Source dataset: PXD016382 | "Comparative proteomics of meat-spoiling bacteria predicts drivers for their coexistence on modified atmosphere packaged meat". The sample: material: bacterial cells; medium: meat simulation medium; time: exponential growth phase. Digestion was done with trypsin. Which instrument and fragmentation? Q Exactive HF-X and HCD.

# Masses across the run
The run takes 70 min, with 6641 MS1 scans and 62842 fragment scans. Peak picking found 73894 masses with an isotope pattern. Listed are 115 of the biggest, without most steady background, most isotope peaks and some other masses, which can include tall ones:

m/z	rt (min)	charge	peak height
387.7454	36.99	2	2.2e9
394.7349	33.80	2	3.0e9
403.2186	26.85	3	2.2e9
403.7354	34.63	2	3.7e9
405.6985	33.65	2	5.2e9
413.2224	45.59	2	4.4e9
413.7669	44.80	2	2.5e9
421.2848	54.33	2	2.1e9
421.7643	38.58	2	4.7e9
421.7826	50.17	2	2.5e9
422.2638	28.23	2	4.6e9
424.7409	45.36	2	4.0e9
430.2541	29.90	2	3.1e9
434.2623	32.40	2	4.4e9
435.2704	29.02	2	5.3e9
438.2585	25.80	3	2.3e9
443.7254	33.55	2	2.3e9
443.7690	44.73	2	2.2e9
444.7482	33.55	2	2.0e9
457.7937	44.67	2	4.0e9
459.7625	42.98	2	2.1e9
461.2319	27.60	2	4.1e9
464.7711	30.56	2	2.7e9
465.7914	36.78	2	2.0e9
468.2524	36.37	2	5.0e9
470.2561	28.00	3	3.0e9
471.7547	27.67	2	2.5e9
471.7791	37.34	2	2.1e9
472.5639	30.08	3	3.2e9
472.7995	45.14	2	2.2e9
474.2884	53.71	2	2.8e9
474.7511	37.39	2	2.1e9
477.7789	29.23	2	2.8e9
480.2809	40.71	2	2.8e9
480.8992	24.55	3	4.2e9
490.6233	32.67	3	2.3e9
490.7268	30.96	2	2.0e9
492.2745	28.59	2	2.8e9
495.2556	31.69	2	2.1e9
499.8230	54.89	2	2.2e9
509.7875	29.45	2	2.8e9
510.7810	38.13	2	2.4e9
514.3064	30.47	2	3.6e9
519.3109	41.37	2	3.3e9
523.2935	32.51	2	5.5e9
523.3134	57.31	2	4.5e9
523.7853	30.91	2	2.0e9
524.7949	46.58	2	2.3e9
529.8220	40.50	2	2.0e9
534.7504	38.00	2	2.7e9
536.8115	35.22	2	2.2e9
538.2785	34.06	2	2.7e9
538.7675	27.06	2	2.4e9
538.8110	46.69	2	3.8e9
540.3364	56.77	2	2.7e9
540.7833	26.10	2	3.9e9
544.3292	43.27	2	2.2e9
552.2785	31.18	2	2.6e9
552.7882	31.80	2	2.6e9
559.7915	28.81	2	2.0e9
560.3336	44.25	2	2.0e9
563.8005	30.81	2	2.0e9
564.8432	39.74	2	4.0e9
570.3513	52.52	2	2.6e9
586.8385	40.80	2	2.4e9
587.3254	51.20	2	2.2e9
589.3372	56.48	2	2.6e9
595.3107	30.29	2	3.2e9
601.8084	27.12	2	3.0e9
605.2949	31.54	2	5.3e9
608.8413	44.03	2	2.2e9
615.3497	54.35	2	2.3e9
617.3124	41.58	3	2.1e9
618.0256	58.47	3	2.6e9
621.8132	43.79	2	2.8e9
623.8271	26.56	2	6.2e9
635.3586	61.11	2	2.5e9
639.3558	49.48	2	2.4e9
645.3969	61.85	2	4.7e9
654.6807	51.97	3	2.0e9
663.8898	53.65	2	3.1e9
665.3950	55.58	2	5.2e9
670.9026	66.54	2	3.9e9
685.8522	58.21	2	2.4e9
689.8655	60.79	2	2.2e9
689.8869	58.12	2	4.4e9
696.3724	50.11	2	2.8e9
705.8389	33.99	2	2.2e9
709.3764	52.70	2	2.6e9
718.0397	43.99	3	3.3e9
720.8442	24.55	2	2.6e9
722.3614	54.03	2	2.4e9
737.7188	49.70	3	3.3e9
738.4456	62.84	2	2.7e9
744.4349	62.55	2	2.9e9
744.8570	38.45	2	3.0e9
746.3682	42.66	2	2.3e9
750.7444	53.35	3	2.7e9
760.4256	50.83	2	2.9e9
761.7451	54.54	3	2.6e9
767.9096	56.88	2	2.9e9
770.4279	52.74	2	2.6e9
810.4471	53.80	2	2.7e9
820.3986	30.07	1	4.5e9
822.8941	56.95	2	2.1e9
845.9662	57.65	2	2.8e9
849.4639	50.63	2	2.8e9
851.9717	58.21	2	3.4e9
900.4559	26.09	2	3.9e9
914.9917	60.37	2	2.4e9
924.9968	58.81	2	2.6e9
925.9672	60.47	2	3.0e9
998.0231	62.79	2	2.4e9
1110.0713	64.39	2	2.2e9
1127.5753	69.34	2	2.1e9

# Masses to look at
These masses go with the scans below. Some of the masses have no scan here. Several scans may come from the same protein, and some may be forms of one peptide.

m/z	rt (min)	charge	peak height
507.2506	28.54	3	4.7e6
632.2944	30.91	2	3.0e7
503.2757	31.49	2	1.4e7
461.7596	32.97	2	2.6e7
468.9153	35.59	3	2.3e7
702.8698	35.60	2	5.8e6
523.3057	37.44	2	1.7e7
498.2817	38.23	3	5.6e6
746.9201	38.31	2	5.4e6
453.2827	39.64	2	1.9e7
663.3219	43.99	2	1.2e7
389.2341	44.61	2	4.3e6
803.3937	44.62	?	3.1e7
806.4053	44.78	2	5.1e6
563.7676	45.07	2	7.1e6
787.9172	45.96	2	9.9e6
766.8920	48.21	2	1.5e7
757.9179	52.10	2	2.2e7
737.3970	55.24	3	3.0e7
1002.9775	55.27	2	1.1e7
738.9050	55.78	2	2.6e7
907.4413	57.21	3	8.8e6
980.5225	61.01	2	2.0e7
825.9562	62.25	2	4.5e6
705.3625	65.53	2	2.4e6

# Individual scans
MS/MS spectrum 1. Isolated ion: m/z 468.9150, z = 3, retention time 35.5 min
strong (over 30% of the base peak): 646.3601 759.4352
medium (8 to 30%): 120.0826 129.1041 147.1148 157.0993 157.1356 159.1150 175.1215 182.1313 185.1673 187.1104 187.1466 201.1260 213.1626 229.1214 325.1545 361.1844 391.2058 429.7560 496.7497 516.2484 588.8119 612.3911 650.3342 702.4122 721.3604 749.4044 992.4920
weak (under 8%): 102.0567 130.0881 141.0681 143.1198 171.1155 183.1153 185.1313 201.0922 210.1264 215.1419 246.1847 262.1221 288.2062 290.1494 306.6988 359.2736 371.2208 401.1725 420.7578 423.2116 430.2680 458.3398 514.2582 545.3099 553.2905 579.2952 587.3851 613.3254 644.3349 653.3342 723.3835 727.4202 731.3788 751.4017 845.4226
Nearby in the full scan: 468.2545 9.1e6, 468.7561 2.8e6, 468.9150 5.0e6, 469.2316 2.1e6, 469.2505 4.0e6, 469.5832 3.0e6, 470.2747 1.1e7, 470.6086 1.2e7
Peak labels: {"201.1260": "a2", "516.2484": "y4", "120.0826": "immonium F", "496.7497": "y8 2+", "175.1215": "y1", "229.1214": "b2", "588.8119": "y10 2+", "992.4920": "y8", "845.4226": "y7", "731.3788": "y6", "290.1494": "y2", "102.0567": "immonium E", "653.3342": "y11 2+", "553.2905": "y9 2+", "201.0922": "y3-H2O 2+", "423.2116": "y7 2+"}
Match: VEAIFNSKPEDR
Confidence: 0.99
Next best: n/a

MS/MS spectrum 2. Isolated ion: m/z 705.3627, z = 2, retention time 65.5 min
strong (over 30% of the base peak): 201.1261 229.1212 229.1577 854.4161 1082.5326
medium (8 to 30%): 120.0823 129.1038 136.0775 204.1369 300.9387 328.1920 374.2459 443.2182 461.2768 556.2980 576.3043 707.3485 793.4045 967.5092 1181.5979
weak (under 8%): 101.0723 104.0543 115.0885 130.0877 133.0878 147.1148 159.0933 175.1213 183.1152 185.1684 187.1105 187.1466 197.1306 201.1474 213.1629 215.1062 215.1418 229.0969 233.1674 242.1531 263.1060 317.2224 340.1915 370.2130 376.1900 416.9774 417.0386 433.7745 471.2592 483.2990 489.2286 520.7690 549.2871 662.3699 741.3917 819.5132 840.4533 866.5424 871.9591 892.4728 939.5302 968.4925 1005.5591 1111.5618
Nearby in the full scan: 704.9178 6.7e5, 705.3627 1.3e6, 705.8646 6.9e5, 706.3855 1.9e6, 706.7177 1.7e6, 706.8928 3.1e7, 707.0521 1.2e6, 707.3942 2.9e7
Peak labels: {"201.1261": "a2", "229.1212": "b2", "854.4161": "y8", "1082.5326": "y10", "707.3485": "y7", "1181.5979": "y11", "443.2182": "b4", "120.0823": "immonium F", "967.5092": "y9", "328.1920": "b3", "576.3043": "y6", "461.2768": "y5", "129.1038": "y1-H2O", "204.1369": "y2", "374.2459": "y4", "556.2980": "b5", "147.1148": "y1", "215.1062": "VD internal", "185.1684": "IV-CO internal", "317.2224": "y3", "213.1629": "IV internal", "130.0877": "y1-NH3", "187.1105": "y2-NH3", "376.1900": "DLF internal", "104.0543": "immonium M"}
Match: DIVDLFMDSGLGK
Confidence: 0.99
Next best: n/a

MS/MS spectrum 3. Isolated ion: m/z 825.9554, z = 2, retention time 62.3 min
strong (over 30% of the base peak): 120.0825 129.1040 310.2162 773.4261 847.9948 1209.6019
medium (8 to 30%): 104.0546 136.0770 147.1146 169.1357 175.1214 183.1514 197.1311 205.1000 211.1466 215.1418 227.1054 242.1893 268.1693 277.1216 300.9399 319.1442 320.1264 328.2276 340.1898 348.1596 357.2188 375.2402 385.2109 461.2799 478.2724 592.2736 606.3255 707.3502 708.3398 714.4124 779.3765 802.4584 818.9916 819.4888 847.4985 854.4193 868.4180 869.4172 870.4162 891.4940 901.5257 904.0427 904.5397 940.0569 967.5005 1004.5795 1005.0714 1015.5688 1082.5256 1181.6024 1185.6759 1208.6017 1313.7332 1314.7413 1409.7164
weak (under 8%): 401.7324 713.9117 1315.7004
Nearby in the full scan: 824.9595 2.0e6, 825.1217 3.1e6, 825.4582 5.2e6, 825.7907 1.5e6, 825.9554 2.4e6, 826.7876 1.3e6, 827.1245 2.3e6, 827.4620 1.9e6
Against scan 2, this peptide measures about 241.19 Da heavier. The peaks in common include that scan's y1, y5, y7, y8, y9, y10 and y11.
Peak labels: {"120.0825": "immonium F", "129.1040": "y1-H2O", "1409.7164": "y13", "1082.5256": "y10", "1181.6024": "y11", "357.2188": "b3", "242.1893": "b2", "854.4193": "y8", "461.2799": "y5", "104.0546": "immonium M", "967.5005": "y9", "340.1898": "b3-NH3", "147.1146": "y1", "707.3502": "y7"}
Match: LKDIVDLFMDSGLGK
Confidence: 0.99
Next best: n/a

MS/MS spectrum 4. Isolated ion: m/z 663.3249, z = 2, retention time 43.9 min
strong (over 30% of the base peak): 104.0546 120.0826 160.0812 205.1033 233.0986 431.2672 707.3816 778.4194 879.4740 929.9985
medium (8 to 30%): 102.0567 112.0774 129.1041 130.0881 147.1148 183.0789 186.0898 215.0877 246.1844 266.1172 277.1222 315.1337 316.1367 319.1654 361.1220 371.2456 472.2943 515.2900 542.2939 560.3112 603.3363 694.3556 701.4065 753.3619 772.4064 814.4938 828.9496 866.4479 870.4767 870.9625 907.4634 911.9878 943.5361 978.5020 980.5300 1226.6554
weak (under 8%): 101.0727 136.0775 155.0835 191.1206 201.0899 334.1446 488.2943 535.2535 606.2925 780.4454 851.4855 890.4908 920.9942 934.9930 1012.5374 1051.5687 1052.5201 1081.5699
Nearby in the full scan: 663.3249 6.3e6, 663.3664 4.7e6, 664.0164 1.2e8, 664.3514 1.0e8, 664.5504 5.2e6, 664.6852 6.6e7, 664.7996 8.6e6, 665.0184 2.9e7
Peak labels: {"104.0546": "immonium M", "120.0826": "immonium F", "102.0567": "immonium E", "361.1220": "b3", "753.3619": "y7", "866.4479": "y8", "606.2925": "y6", "535.2535": "y5"}
Match: MNDVIFAGSESR
Confidence: 0.90
Next best: n/a
Looks chimeric with: MTTLRPPTNAEAFEGQVK [z=3] - y1 147.1148, b2 233.0986, y2 246.1844, b3 334.1446, y4 431.2672, y5 560.3112, b5 603.3363, y6 707.3816, y7 778.4194, y8 907.4634, y9 978.5020, b9 1012.5374

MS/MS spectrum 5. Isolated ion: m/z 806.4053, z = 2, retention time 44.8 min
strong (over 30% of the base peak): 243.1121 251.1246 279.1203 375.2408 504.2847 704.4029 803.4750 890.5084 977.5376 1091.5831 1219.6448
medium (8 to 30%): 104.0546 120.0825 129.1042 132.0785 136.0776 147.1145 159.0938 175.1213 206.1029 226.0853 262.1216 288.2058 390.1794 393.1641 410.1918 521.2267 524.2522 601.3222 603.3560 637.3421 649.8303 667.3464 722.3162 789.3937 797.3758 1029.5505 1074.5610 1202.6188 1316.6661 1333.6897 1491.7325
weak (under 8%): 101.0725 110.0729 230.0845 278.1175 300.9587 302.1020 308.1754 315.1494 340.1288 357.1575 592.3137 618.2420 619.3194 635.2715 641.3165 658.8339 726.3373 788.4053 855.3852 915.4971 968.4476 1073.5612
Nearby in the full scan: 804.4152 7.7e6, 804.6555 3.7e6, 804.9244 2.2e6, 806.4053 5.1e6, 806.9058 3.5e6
Peak labels: {"704.4029": "y6", "1091.5831": "y10", "251.1246": "a2", "977.5376": "y9", "890.5084": "y8", "504.2847": "y4", "279.1203": "b2", "375.2408": "y3", "243.1121": "NQ internal", "803.4750": "y7", "1219.6448": "y11", "603.3560": "y5", "104.0546": "immonium M", "175.1213": "y1", "393.1641": "b3", "1333.6897": "y12", "120.0825": "immonium F", "1074.5610": "y10-NH3", "521.2267": "b4", "1202.6188": "y11-NH3", "262.1216": "FN internal", "1316.6661": "y12-NH3", "390.1794": "FNQ internal", "288.2058": "y2", "601.3222": "y11-H2O 2+", "667.3464": "y12 2+", "658.8339": "y12-NH3 2+", "618.2420": "b5-NH3", "101.0725": "immonium Q", "357.1575": "NQN internal", "635.2715": "b5"}
Match: MFNQNSSVTVESLR
Confidence: 0.99
Next best: n/a

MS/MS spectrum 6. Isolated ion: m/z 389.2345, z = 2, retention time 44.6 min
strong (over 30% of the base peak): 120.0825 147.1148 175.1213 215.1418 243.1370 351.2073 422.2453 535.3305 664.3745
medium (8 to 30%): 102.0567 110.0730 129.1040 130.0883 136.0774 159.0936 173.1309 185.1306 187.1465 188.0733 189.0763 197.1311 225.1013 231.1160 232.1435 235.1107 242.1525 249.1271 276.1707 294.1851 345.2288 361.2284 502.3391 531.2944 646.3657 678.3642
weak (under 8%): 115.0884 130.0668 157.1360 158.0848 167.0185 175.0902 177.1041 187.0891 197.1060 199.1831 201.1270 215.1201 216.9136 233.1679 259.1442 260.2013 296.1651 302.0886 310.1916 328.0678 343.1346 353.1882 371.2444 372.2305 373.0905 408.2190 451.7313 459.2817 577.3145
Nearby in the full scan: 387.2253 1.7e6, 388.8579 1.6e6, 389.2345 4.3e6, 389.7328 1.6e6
Peak labels: {"215.1418": "a2", "535.3305": "y5", "664.3745": "y6", "243.1370": "b2", "422.2453": "y4", "120.0825": "immonium F", "147.1148": "y1", "351.2073": "y3", "129.1040": "y1-H2O", "646.3657": "y6-H2O", "294.1851": "y2", "130.0883": "y1-NH3", "242.1525": "IAG internal", "102.0567": "immonium E", "185.1306": "IA internal", "157.1360": "IA-CO internal"}
Match: IEIAGFK
Confidence: 0.99
Next best: n/a

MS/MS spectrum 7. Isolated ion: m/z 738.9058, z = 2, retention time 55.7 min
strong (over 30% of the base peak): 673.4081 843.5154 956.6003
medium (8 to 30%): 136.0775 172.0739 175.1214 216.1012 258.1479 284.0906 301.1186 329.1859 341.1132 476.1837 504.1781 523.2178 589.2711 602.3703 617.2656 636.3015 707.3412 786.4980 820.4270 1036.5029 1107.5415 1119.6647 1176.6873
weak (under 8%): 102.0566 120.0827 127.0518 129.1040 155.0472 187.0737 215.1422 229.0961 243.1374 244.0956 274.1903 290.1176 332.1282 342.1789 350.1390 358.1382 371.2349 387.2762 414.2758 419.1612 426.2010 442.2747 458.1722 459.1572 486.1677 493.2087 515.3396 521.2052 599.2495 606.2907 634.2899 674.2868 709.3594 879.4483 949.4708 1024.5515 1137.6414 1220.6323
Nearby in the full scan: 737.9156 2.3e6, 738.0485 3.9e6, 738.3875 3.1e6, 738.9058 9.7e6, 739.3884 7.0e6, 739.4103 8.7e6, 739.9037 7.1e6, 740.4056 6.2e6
Peak labels: {"843.5154": "y8", "956.6003": "y9", "673.4081": "y6", "172.0739": "b2", "602.3703": "y5", "341.1132": "b4-NH3", "1176.6873": "y11", "786.4980": "y7", "175.1214": "y1", "136.0775": "immonium Y", "1119.6647": "y10", "504.1781": "b5-NH3", "301.1186": "b3", "329.1859": "SQL internal", "216.1012": "SQ internal", "617.2656": "b6-NH3", "284.0906": "b3-NH3", "493.2087": "a5", "155.0472": "b2-NH3", "521.2052": "b5", "358.1382": "b4", "274.1903": "y2", "350.1390": "EGY internal", "244.0956": "NE internal", "674.2868": "b7-NH3", "515.3396": "y4", "187.0737": "EG internal", "102.0566": "immonium E", "387.2762": "y3", "634.2899": "b6", "332.1282": "EGY-H2O internal"}
Match: GNEGYLGIASQLVR
Confidence: 0.98
Next best: n/a
Looks chimeric with: SGLLASEIALGC[Carbamidomethyl]MR [z=2] - b3 258.1479, b4 371.2349, b5 442.2747, y4 523.2178, y5 636.3015, y6 707.3412, y7 820.4270, y8 949.4708, y9 1036.5029, y10 1107.5415, y11 1220.6323

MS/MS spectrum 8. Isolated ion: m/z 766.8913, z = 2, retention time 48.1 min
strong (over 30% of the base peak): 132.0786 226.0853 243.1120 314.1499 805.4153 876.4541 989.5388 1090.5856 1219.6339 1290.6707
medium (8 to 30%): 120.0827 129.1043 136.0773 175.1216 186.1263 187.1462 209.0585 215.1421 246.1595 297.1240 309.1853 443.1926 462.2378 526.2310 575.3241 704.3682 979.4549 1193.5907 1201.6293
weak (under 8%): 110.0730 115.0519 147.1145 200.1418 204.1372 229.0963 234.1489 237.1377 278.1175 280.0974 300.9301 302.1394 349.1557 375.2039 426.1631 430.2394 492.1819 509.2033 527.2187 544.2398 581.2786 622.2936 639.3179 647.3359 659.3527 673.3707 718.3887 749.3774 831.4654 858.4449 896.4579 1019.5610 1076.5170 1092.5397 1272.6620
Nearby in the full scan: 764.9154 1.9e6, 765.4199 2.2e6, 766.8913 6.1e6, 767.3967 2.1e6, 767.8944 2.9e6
Peak labels: {"243.1120": "b2", "876.4541": "y8", "1290.6707": "y12", "1090.5856": "y10", "314.1499": "b3", "1219.6339": "y11", "805.4153": "y7", "989.5388": "y9", "226.0853": "b2-NH3", "462.2378": "y4", "704.3682": "y6", "443.1926": "b4", "575.3241": "y5", "246.1595": "y2", "297.1240": "b3-NH3", "175.1216": "y1", "215.1421": "TL internal", "187.1462": "TL-CO internal", "526.2310": "b5-H2O", "1201.6293": "y11-H2O", "1272.6620": "y12-H2O", "426.1631": "b4-NH3", "639.3179": "b6-H2O", "544.2398": "b5", "375.2039": "y3", "527.2187": "b5-NH3", "302.1394": "AET internal", "858.4449": "y8-H2O"}
Match: NQAETLATEISEAR
Confidence: 0.99
Next best: n/a

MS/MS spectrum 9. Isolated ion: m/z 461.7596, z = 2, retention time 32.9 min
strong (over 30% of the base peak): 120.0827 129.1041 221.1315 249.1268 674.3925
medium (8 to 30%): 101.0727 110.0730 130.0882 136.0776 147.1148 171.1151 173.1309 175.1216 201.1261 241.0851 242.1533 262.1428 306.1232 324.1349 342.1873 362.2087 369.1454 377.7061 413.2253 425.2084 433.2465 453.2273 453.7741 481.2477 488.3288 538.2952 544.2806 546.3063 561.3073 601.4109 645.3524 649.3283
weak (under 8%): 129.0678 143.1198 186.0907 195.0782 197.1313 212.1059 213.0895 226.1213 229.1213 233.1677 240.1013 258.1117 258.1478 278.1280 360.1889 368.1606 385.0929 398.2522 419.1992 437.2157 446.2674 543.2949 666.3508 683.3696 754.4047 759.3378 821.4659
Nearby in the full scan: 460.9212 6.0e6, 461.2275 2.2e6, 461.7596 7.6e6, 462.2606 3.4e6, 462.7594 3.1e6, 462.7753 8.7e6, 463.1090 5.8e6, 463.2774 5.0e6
Peak labels: {"221.1315": "a2", "674.3925": "y6", "129.1041": "y1-H2O", "249.1268": "b2", "120.0827": "immonium F", "147.1148": "y1", "433.2465": "y4", "101.0727": "immonium Q", "561.3073": "b5", "544.2806": "b5-NH3", "130.0882": "y1-NH3", "362.2087": "b3", "258.1478": "y2-NH3", "543.2949": "b5-H2O", "821.4659": "y7"}
Match: TFLQASQK
Confidence: 0.99
Next best: n/a

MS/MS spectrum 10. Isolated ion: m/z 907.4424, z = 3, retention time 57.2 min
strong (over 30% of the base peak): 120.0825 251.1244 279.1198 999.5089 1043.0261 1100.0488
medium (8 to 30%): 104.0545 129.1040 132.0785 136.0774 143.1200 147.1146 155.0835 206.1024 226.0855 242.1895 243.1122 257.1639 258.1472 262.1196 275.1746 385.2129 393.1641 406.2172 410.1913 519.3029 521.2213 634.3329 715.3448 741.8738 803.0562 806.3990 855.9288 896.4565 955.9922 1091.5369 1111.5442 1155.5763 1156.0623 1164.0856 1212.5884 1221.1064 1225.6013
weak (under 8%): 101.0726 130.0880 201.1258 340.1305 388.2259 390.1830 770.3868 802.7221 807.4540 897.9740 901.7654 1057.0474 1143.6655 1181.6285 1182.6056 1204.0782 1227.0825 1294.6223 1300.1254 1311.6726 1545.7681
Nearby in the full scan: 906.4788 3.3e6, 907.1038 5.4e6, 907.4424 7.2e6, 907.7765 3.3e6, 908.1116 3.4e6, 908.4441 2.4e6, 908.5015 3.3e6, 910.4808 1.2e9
Peak labels: {"251.1244": "a2", "1100.0488": "y19 2+", "1043.0261": "y18 2+", "279.1198": "b2", "120.0825": "immonium F", "999.5089": "y17 2+", "104.0545": "immonium M", "243.1122": "NQ internal", "519.3029": "y4", "1221.1064": "y21 2+", "393.1641": "b3", "406.2172": "y3", "129.1040": "y1-H2O", "955.9922": "y16 2+", "275.1746": "y2", "147.1146": "y1", "1164.0856": "y20 2+", "258.1472": "y2-NH3", "806.3990": "y13 2+", "634.3329": "y5", "1212.5884": "y21-NH3 2+", "1091.5369": "y19-NH3 2+", "257.1639": "y2-H2O", "262.1196": "FN internal", "136.0774": "immonium Y", "741.8738": "y12 2+", "855.9288": "y14 2+", "521.2213": "b4", "130.0880": "y1-NH3", "101.0726": "immonium Q", "390.1830": "FNQ internal", "201.1258": "VT internal"}
Match: MFNQNSSVTVESLRDDYVDLMQK at M+1
Confidence: 0.99
Next best: n/a

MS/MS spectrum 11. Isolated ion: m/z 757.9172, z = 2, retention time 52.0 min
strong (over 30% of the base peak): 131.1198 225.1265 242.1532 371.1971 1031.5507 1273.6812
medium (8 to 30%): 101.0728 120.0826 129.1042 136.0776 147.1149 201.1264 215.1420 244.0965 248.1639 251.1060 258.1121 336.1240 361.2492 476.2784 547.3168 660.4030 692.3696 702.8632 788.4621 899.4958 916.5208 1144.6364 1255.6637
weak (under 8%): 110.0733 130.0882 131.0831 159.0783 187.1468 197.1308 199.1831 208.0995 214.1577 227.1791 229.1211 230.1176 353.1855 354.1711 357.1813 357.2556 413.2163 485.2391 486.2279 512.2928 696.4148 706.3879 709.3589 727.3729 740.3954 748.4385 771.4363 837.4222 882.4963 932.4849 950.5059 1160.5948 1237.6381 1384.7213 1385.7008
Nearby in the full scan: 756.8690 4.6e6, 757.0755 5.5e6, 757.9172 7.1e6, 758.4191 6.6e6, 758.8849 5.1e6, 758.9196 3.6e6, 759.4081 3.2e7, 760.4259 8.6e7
Peak labels: {"242.1532": "b2", "1273.6812": "y11", "371.1971": "b3", "1031.5507": "y9", "225.1265": "b2-NH3", "1144.6364": "y10", "547.3168": "y5", "476.2784": "y4", "248.1639": "y2", "692.3696": "y12-H2O 2+", "660.4030": "y6", "147.1149": "y1", "129.1042": "y1-H2O", "258.1121": "QE internal", "916.5208": "y8", "361.2492": "y3", "1255.6637": "y11-H2O", "899.4958": "y8-NH3", "788.4621": "y7", "101.0728": "immonium Q", "215.1420": "LT internal", "244.0965": "DQ internal", "130.0882": "y1-NH3", "771.4363": "y7-NH3", "187.1468": "LT-CO internal", "354.1711": "b3-NH3", "1384.7213": "y12-NH3", "214.1577": "a2", "709.3589": "b6-H2O", "486.2279": "QELD internal", "485.2391": "LDQQ internal", "230.1176": "QE-CO internal", "950.5059": "b8-H2O", "727.3729": "b6", "197.1308": "LT-H2O internal", "837.4222": "b7-H2O", "353.1855": "b3-H2O"}
Match: IQELDQQLADLTK
Confidence: 0.99
Next best: n/a
Looks chimeric with: DLQDYWAIVHEK [z=2] - b2 229.1211, b3 357.1813, y4 512.2928, y6 696.4148, y7 882.4963, y9 1160.5948

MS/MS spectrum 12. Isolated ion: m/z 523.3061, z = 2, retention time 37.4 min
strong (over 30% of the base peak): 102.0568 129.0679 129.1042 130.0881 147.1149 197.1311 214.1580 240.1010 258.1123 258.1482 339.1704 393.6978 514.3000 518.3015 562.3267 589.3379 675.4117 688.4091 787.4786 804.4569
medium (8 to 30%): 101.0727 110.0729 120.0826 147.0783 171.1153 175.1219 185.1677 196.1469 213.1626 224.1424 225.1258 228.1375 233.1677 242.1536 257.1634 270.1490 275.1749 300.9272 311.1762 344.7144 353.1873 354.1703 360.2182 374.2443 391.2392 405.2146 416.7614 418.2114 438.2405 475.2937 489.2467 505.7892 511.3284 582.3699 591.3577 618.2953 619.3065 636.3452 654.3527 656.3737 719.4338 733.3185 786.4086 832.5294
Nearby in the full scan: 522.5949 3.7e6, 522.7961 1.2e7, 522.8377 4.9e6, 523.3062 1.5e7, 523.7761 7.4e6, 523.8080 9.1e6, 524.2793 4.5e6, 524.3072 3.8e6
Peak labels: {"514.3000": "p-H2O 2+", "562.3267": "y5", "147.1149": "y1", "804.4569": "y7", "129.1042": "y1-H2O", "675.4117": "y6", "102.0568": "immonium E", "214.1580": "a2", "258.1482": "y2-NH3", "130.0881": "y1-NH3", "354.1703": "b3-NH3", "225.1258": "b2-NH3", "275.1749": "y2", "475.2937": "y4", "101.0727": "a1", "257.1634": "y2-H2O", "224.1424": "b2-H2O", "374.2443": "y3", "654.3527": "b6-H2O", "242.1536": "b2", "353.1873": "b3-H2O"}
Match: QLELSTVQK
Confidence: 0.99
Next best: n/a
Looks chimeric with: EQVVALTER [z=2] - y1 175.1219, b2 258.1123, y3 405.2146, y4 518.3015, y5 589.3379, y6 688.4091, y7 787.4786

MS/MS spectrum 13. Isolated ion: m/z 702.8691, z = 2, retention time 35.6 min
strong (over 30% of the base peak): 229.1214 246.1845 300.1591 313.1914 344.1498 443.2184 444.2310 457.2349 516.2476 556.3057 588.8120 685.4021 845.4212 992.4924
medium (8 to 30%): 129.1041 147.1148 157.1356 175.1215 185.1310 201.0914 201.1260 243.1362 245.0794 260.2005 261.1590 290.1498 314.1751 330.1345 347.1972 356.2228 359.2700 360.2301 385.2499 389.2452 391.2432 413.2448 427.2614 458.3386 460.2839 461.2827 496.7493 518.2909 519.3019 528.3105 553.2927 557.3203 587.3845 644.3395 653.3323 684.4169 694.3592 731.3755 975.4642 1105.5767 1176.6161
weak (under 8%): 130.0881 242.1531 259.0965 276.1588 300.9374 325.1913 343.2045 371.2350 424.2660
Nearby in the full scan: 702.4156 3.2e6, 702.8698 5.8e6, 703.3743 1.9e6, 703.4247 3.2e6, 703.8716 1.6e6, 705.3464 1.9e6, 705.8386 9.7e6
Same neutral mass as scan 1, in a different charge state and at about the same time. The peaks in common include that scan's y4, y6, y7, y8, y8 2+, y9 2+, y10 2+ and y11 2+.
Peak labels: {"300.1591": "b3", "992.4924": "y8", "229.1214": "b2", "516.2476": "y4", "845.4212": "y7", "588.8120": "y10 2+", "313.1914": "SKP internal", "175.1215": "y1", "201.1260": "a2", "496.7493": "y8 2+", "385.2499": "a4", "314.1751": "EAI internal", "731.3755": "y6", "290.1498": "y2", "553.2927": "y9 2+", "1176.6161": "y10", "653.3323": "y11 2+", "644.3395": "y5", "1105.5767": "y9", "413.2448": "b4", "694.3592": "p-NH3 2+", "975.4642": "y8-NH3"}
Match: VEAIFNSKPEDR
Confidence: 0.99
Next best: n/a

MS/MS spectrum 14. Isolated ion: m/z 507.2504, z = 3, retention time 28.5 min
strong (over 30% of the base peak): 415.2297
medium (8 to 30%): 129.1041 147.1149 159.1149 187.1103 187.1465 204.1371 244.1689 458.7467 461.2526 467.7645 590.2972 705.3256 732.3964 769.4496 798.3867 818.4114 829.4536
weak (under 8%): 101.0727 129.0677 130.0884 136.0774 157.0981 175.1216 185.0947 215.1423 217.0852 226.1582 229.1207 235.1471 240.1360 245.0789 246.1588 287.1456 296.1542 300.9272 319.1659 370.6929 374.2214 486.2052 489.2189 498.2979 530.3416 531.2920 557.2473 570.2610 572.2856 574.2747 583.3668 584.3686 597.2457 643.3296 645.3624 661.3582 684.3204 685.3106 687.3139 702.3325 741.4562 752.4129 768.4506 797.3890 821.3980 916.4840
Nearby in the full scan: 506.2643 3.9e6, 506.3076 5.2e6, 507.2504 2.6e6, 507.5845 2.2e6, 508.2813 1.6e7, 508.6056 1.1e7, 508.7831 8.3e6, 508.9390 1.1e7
Peak labels: {"705.3256": "y6", "461.2526": "y4", "590.2972": "y5", "818.4114": "y7", "798.3867": "b7-NH3", "101.0727": "a1", "175.1216": "y1", "685.3106": "b6-NH3", "574.2747": "b5", "684.3204": "b6-H2O", "246.1588": "y2", "702.3325": "b6", "374.2214": "y3", "572.2856": "y5-H2O", "486.2052": "b4-NH3", "557.2473": "b5-NH3", "687.3139": "y6-H2O", "240.1360": "b2-NH3"}
Match: QKMDAQLDESQAR
Confidence: 0.99
Next best: n/a

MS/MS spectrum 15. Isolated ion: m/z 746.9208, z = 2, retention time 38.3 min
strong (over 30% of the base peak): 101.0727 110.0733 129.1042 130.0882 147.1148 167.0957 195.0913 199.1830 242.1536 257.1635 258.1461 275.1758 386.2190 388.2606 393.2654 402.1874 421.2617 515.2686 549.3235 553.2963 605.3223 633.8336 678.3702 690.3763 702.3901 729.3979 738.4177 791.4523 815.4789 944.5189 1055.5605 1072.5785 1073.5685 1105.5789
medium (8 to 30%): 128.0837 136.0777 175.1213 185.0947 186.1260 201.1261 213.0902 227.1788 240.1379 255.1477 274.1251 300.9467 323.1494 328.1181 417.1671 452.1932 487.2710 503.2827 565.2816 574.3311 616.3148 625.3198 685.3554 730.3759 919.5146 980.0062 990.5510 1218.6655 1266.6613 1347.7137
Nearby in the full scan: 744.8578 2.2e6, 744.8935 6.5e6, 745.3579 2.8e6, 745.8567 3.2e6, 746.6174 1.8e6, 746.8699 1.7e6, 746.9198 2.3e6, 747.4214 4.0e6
Peak labels: {"633.8336": "y11 2+", "147.1148": "y1", "129.1042": "y1-H2O", "388.2606": "y3", "1072.5785": "y9", "605.3223": "y10 2+", "944.5189": "y8", "393.2654": "a4", "1105.5789": "b10", "421.2617": "b4", "199.1830": "a2", "110.0733": "immonium H", "101.0727": "immonium Q", "791.4523": "b7", "678.3702": "b6", "195.0913": "GH internal", "702.3901": "y6", "690.3763": "y12 2+", "258.1461": "y2-NH3", "549.3235": "b5", "275.1758": "y2", "167.0957": "GH-CO internal", "257.1635": "y2-H2O", "815.4789": "y7", "1055.5605": "y9-NH3", "553.2963": "b10 2+", "242.1536": "IQ internal", "130.0882": "y1-NH3", "574.3311": "y5", "1218.6655": "b11", "1266.6613": "y11", "919.5146": "b8", "685.3554": "y6-NH3", "625.3198": "y11-NH3 2+", "323.1494": "GHQ internal", "487.2710": "b9-NH3 2+", "990.5510": "b9", "227.1788": "b2", "452.1932": "GHQE internal"}
Match: LLGHQEIQADLQK
Confidence: 0.99
Next best: n/a

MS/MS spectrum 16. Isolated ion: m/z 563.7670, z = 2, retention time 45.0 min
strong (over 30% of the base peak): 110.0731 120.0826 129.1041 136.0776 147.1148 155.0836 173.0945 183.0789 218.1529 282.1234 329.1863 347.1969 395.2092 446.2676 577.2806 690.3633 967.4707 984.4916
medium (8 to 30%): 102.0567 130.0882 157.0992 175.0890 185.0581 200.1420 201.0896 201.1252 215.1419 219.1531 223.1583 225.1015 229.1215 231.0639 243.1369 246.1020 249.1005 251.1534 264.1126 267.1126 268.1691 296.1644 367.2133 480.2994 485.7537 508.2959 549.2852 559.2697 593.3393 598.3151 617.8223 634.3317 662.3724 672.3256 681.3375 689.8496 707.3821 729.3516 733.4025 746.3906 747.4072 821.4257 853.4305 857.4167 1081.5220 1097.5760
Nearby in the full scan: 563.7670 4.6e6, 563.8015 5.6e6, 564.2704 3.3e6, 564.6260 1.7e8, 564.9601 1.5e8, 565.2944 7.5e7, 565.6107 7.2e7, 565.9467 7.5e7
Peak labels: {"136.0776": "immonium Y", "147.1148": "y1", "130.0882": "y1-NH3", "634.3317": "y5", "733.4025": "y6", "231.0639": "b2"}
Match: DDYVDLMQK
Confidence: 0.90
Next best: n/a

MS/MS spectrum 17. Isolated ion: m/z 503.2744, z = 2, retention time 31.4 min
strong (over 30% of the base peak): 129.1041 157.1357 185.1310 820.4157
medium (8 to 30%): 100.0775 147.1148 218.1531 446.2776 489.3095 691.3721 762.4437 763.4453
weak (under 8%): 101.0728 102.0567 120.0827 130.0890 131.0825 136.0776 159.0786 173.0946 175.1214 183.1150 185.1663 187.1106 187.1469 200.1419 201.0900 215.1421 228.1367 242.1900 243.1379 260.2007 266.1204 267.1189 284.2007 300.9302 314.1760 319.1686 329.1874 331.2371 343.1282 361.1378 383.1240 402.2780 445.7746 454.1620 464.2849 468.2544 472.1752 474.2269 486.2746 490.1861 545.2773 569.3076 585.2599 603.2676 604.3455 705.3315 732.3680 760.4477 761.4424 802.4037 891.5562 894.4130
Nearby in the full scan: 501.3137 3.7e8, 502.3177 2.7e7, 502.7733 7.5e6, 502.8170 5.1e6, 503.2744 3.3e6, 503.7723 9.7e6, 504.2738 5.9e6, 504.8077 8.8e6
Peak labels: {"157.1357": "a2", "185.1310": "b2", "129.1041": "y1-H2O", "820.4157": "y8", "691.3721": "y7", "218.1531": "y2", "147.1148": "y1", "489.3095": "y5", "802.4037": "y8-H2O", "331.2371": "y3", "130.0890": "y1-NH3", "215.1421": "LE-CO internal", "102.0567": "immonium E", "243.1379": "LE internal", "314.1760": "b3", "402.2780": "y4", "200.1419": "y2-H2O", "159.0786": "SA internal", "585.2599": "b6-H2O", "131.0825": "SA-CO internal", "603.2676": "b6", "361.1378": "SDSA internal"}
Match: ALESDSALAK at M+1
Confidence: 0.99
Next best: n/a

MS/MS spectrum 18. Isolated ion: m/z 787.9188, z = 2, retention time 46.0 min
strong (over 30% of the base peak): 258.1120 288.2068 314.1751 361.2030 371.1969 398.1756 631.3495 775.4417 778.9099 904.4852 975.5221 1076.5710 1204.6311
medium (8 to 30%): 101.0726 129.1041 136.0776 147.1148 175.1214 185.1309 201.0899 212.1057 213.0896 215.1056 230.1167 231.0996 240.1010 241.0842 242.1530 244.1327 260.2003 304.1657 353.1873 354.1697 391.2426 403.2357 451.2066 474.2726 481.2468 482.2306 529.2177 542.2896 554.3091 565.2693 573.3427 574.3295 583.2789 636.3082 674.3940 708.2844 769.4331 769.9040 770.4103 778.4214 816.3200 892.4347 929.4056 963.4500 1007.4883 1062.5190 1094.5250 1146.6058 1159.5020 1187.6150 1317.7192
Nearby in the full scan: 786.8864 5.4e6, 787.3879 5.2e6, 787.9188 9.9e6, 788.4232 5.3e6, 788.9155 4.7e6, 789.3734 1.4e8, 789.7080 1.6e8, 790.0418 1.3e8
Peak labels: {"288.2068": "y2", "1076.5710": "y10", "778.9099": "p-H2O 2+", "975.5221": "y9", "258.1120": "b2", "904.4852": "y8", "371.1969": "b3", "775.4417": "y7", "1204.6311": "y11", "1317.7192": "y12", "230.1167": "a2", "242.1530": "LQ internal", "474.2726": "y4", "354.1697": "b3-NH3", "175.1214": "y1", "240.1010": "b2-H2O", "674.3940": "y6", "353.1873": "b3-H2O", "101.0726": "a1", "481.2468": "b4-H2O", "583.2789": "b5-NH3", "482.2306": "b4-NH3", "241.0842": "b2-NH3", "201.0899": "AE internal", "1187.6150": "y11-NH3", "573.3427": "y5", "213.0896": "ET-H2O internal", "231.0996": "ET internal", "403.2357": "y3"}
Match: QELQTAETTVADLR
Confidence: 0.99
Next best: n/a

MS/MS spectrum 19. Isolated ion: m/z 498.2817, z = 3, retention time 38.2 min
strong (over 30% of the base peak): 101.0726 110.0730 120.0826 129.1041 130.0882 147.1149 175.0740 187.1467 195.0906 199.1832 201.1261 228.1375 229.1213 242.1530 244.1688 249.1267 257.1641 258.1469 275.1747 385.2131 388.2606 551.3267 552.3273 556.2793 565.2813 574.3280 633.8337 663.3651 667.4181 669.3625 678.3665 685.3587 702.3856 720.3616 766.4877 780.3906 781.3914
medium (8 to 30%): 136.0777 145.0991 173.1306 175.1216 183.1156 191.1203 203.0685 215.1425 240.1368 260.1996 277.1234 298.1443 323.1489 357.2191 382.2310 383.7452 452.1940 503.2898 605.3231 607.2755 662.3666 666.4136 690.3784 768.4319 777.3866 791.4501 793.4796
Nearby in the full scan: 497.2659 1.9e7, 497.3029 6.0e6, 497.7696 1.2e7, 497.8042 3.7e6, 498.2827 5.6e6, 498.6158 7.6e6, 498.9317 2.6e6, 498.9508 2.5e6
The same neutral mass as scan 15, in a different charge state and at about the same time. Shared peaks include that scan's y1, y2, y3, y5, y6, y10 2+, y11 2+ and y12 2+.
Peak labels: {"147.1149": "y1", "129.1041": "y1-H2O", "199.1832": "a2", "678.3665": "b6", "101.0726": "immonium Q", "258.1469": "y2-NH3", "574.3280": "y5", "388.2606": "y3", "275.1747": "y2", "110.0730": "immonium H", "685.3587": "y6-NH3", "702.3856": "y6", "130.0882": "y1-NH3", "257.1641": "y2-H2O", "633.8337": "y11 2+", "690.3784": "y12 2+", "503.2898": "y4", "452.1940": "GHQE internal", "605.3231": "y10 2+", "791.4501": "b7", "323.1489": "GHQ internal"}
Match: LLGHQEIQADLQK
Confidence: 0.99
Next best: n/a

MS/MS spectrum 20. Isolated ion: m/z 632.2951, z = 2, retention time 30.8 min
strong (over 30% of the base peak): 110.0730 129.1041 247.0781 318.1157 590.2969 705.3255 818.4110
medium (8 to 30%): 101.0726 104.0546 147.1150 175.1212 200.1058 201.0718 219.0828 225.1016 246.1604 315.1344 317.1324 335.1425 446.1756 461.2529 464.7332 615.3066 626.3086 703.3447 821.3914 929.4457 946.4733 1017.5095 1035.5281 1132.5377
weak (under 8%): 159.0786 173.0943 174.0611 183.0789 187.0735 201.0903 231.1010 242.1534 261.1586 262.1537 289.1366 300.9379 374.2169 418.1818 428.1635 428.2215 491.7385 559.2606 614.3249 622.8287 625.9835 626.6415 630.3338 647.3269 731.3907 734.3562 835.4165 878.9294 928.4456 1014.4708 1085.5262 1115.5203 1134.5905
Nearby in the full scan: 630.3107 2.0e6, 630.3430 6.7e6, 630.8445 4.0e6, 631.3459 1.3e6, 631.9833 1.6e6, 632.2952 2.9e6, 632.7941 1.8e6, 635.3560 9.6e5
Against scan 14, this peptide measures about 256.15 Da lighter. Shared peaks include scan 14's y1, y2, y3, y4, y5, y6 and y7. Shifted by that mass: scan 14's b5 to 318.1157 (b3 here), b6 to 446.1756 (b4 here).
Peak labels: {"705.3255": "y6", "818.4110": "y7", "247.0781": "b2", "590.2969": "y5", "318.1157": "b3", "104.0546": "immonium M", "200.1058": "AQ internal", "461.2529": "y4", "1017.5095": "y9", "946.4733": "y8", "446.1756": "b4", "219.0828": "a2", "929.4457": "y8-NH3", "1132.5377": "y10", "175.1212": "y1", "315.1344": "DAQ internal", "464.7332": "y8-H2O 2+", "101.0726": "immonium Q", "246.1604": "y2", "187.0735": "DA internal", "374.2169": "y3", "559.2606": "b5", "1115.5203": "y10-NH3", "428.1635": "b4-H2O", "159.0786": "DA-CO internal", "428.2215": "DAQL internal", "418.1818": "a4", "242.1534": "QL internal"}
Match: MDAQLDESQAR
Confidence: 0.99
Next best: n/a
Looks chimeric with: KVTISSPSMANK [z=2] - y1 147.1150, y2 261.1586, y6 647.3269, y7 734.3562, y8 821.3914, y10 1035.5281, y11 1134.5905

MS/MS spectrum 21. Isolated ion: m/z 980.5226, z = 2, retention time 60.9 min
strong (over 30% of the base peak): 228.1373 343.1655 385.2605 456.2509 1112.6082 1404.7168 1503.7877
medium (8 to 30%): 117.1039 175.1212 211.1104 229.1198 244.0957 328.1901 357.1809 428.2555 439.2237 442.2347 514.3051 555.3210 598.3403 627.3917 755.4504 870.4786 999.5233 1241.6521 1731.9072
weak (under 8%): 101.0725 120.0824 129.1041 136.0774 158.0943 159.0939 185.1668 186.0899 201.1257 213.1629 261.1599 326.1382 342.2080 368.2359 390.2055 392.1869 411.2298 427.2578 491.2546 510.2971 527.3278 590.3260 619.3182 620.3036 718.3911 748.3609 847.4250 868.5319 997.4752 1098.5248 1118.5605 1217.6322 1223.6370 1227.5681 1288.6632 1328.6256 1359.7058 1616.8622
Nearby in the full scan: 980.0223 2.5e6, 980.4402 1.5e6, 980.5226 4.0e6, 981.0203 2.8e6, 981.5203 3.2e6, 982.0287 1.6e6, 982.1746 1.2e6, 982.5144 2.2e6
Peak labels: {"343.1655": "b3", "1404.7168": "y11", "385.2605": "y3", "228.1373": "b2", "456.2509": "b4", "1112.6082": "y9", "1503.7877": "y12", "1241.6521": "y10", "999.5233": "y8", "514.3051": "y4", "428.2555": "a4", "244.0957": "QD internal", "870.4786": "y7", "755.4504": "y6", "357.1809": "QDI internal", "328.1901": "DIV internal", "175.1212": "y1", "555.3210": "b5", "211.1104": "b2-NH3", "439.2237": "b4-NH3", "1731.9072": "y14", "229.1198": "DI internal", "627.3917": "y5", "527.3278": "a5", "213.1629": "IV internal", "718.3911": "b6", "1223.6370": "y10-H2O", "326.1382": "b3-NH3", "847.4250": "b7", "136.0774": "immonium Y", "201.1257": "DI-CO internal", "158.0943": "y1-NH3", "1616.8622": "y13", "491.2546": "y8-H2O 2+", "392.1869": "VYE internal", "101.0725": "immonium Q", "368.2359": "y3-NH3", "185.1668": "IV-CO internal"}
Match: VQDIVYELEDQIEPLR at M+1
Confidence: 0.99
Next best: n/a

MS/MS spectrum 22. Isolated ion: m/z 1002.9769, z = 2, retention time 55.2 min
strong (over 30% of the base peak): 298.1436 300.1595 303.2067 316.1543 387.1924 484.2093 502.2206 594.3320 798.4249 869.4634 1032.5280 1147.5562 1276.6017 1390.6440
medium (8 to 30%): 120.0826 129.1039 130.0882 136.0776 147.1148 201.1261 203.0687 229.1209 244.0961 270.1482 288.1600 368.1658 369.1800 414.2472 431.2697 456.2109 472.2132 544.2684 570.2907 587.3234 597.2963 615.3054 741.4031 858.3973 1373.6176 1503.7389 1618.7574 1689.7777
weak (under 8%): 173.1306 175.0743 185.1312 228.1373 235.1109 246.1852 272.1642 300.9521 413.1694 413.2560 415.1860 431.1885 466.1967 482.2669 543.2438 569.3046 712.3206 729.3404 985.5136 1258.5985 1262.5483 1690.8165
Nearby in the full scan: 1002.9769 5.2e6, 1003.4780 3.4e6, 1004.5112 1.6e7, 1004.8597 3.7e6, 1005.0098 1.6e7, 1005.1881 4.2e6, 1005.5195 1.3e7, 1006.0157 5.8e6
Peak labels: {"298.1436": "b3-H2O", "798.4249": "y7", "1390.6440": "y12", "316.1543": "b3", "1147.5562": "y10", "869.4634": "y8", "594.3320": "y5", "502.2206": "b5", "1032.5280": "y9", "1276.6017": "y11", "303.2067": "y3", "300.1595": "LAD internal", "387.1924": "b4", "484.2093": "b5-H2O", "1618.7574": "y14", "431.2697": "y4", "147.1148": "y1", "1503.7389": "y13", "615.3054": "b6", "203.0687": "b2", "741.4031": "y6", "597.2963": "b6-H2O", "201.1261": "SL internal", "369.1800": "b4-H2O", "858.3973": "b8", "130.0882": "y1-NH3", "120.0826": "immonium F", "1373.6176": "y12-NH3", "136.0776": "immonium Y", "244.0961": "NE internal", "129.1039": "y1-H2O", "229.1209": "DL internal", "288.1600": "a3", "472.2132": "DLNE internal", "368.1658": "GFY internal", "228.1373": "LN internal", "1258.5985": "y11-H2O", "413.2560": "y4-H2O", "246.1852": "y2", "173.1306": "SL-CO internal", "272.1642": "SLA internal", "185.1312": "LA internal", "235.1109": "YA internal", "712.3206": "b7-NH3", "175.0743": "a2"}
Match: DSLADLNEDYAGFYQGVK
Confidence: 0.99
Next best: n/a

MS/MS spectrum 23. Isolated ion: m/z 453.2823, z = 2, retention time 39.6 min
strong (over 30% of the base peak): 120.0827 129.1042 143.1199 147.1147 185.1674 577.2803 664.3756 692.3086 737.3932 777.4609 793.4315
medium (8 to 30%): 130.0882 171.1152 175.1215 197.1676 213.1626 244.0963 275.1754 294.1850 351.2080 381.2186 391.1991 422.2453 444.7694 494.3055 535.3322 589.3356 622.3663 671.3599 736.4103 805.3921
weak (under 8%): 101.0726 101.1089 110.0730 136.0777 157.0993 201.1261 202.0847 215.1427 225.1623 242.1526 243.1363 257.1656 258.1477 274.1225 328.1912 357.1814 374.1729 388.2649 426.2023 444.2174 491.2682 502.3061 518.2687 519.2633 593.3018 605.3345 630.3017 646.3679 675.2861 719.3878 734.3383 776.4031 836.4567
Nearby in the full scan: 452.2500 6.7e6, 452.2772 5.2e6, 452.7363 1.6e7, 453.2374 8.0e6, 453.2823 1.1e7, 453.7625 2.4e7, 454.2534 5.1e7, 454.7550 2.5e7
Relative to scan 6, the neutral mass is about 128.10 Da heavier. Recurring here: scan 6's y1, y2, y3, y4, y5 and y6.
Peak labels: {"129.1042": "y1-H2O", "664.3756": "y6", "120.0827": "immonium F", "777.4609": "y7", "147.1147": "y1", "130.0882": "y1-NH3", "444.7694": "p-NH3 2+", "294.1850": "y2", "422.2453": "y4", "351.2080": "y3", "535.3322": "y5", "646.3679": "y6-H2O", "242.1526": "IAG internal", "101.1089": "a1", "225.1623": "b2-NH3"}
Match: KIEIAGFK
Confidence: 0.99
Next best: n/a
Looks chimeric with: VIDWTDR [z=2] - y1 175.1215, b2 213.1626, b3 328.1912, y3 391.1991, y4 577.2803, y5 692.3086, y6 805.3921

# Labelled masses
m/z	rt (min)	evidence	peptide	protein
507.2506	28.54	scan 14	QKMDAQLDESQAR	smc
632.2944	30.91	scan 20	MDAQLDESQAR	smc
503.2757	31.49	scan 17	ALESDSALAK at M+1	smc
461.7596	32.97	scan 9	TFLQASQK	smc
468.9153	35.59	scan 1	VEAIFNSKPEDR	smc
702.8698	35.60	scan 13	VEAIFNSKPEDR	smc
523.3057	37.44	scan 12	QLELSTVQK	smc
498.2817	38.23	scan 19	LLGHQEIQADLQK	smc
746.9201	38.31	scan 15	LLGHQEIQADLQK	smc
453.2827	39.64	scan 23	KIEIAGFK	smc
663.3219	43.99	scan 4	MNDVIFAGSESR	smc
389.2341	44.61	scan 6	IEIAGFK	smc
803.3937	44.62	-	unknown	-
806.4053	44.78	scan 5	MFNQNSSVTVESLR	smc
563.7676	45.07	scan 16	DDYVDLMQK	smc
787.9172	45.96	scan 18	QELQTAETTVADLR	smc
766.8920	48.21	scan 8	NQAETLATEISEAR	smc
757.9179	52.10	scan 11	IQELDQQLADLTK	smc
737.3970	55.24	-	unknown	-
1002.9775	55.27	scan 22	DSLADLNEDYAGFYQGVK	smc
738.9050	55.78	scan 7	GNEGYLGIASQLVR	smc
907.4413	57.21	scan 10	MFNQNSSVTVESLRDDYVDLMQK at M+1	smc
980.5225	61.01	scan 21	VQDIVYELEDQIEPLR at M+1	smc
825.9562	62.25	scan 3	LKDIVDLFMDSGLGK	smc
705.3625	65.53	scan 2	DIVDLFMDSGLGK	smc

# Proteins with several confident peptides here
- Scans 1, 2, 3, 4, 5, 6, 7, 8, 9, 10, 11, 12, 13, 14, 15, 16, 17, 18, 19, 20, 21, 22 and 23: 21 peptides of Chromosome partition protein Smc (smc, A0AAW9JV18). These scans cover residues 5-12, 61-72, 121-135, 146-157, 191-206, 246-273, 277-289, 332-344, 369-391, 405-412, 422-431, 438-446, 452-464, 491-508 and 595-608 of its 1190 residues.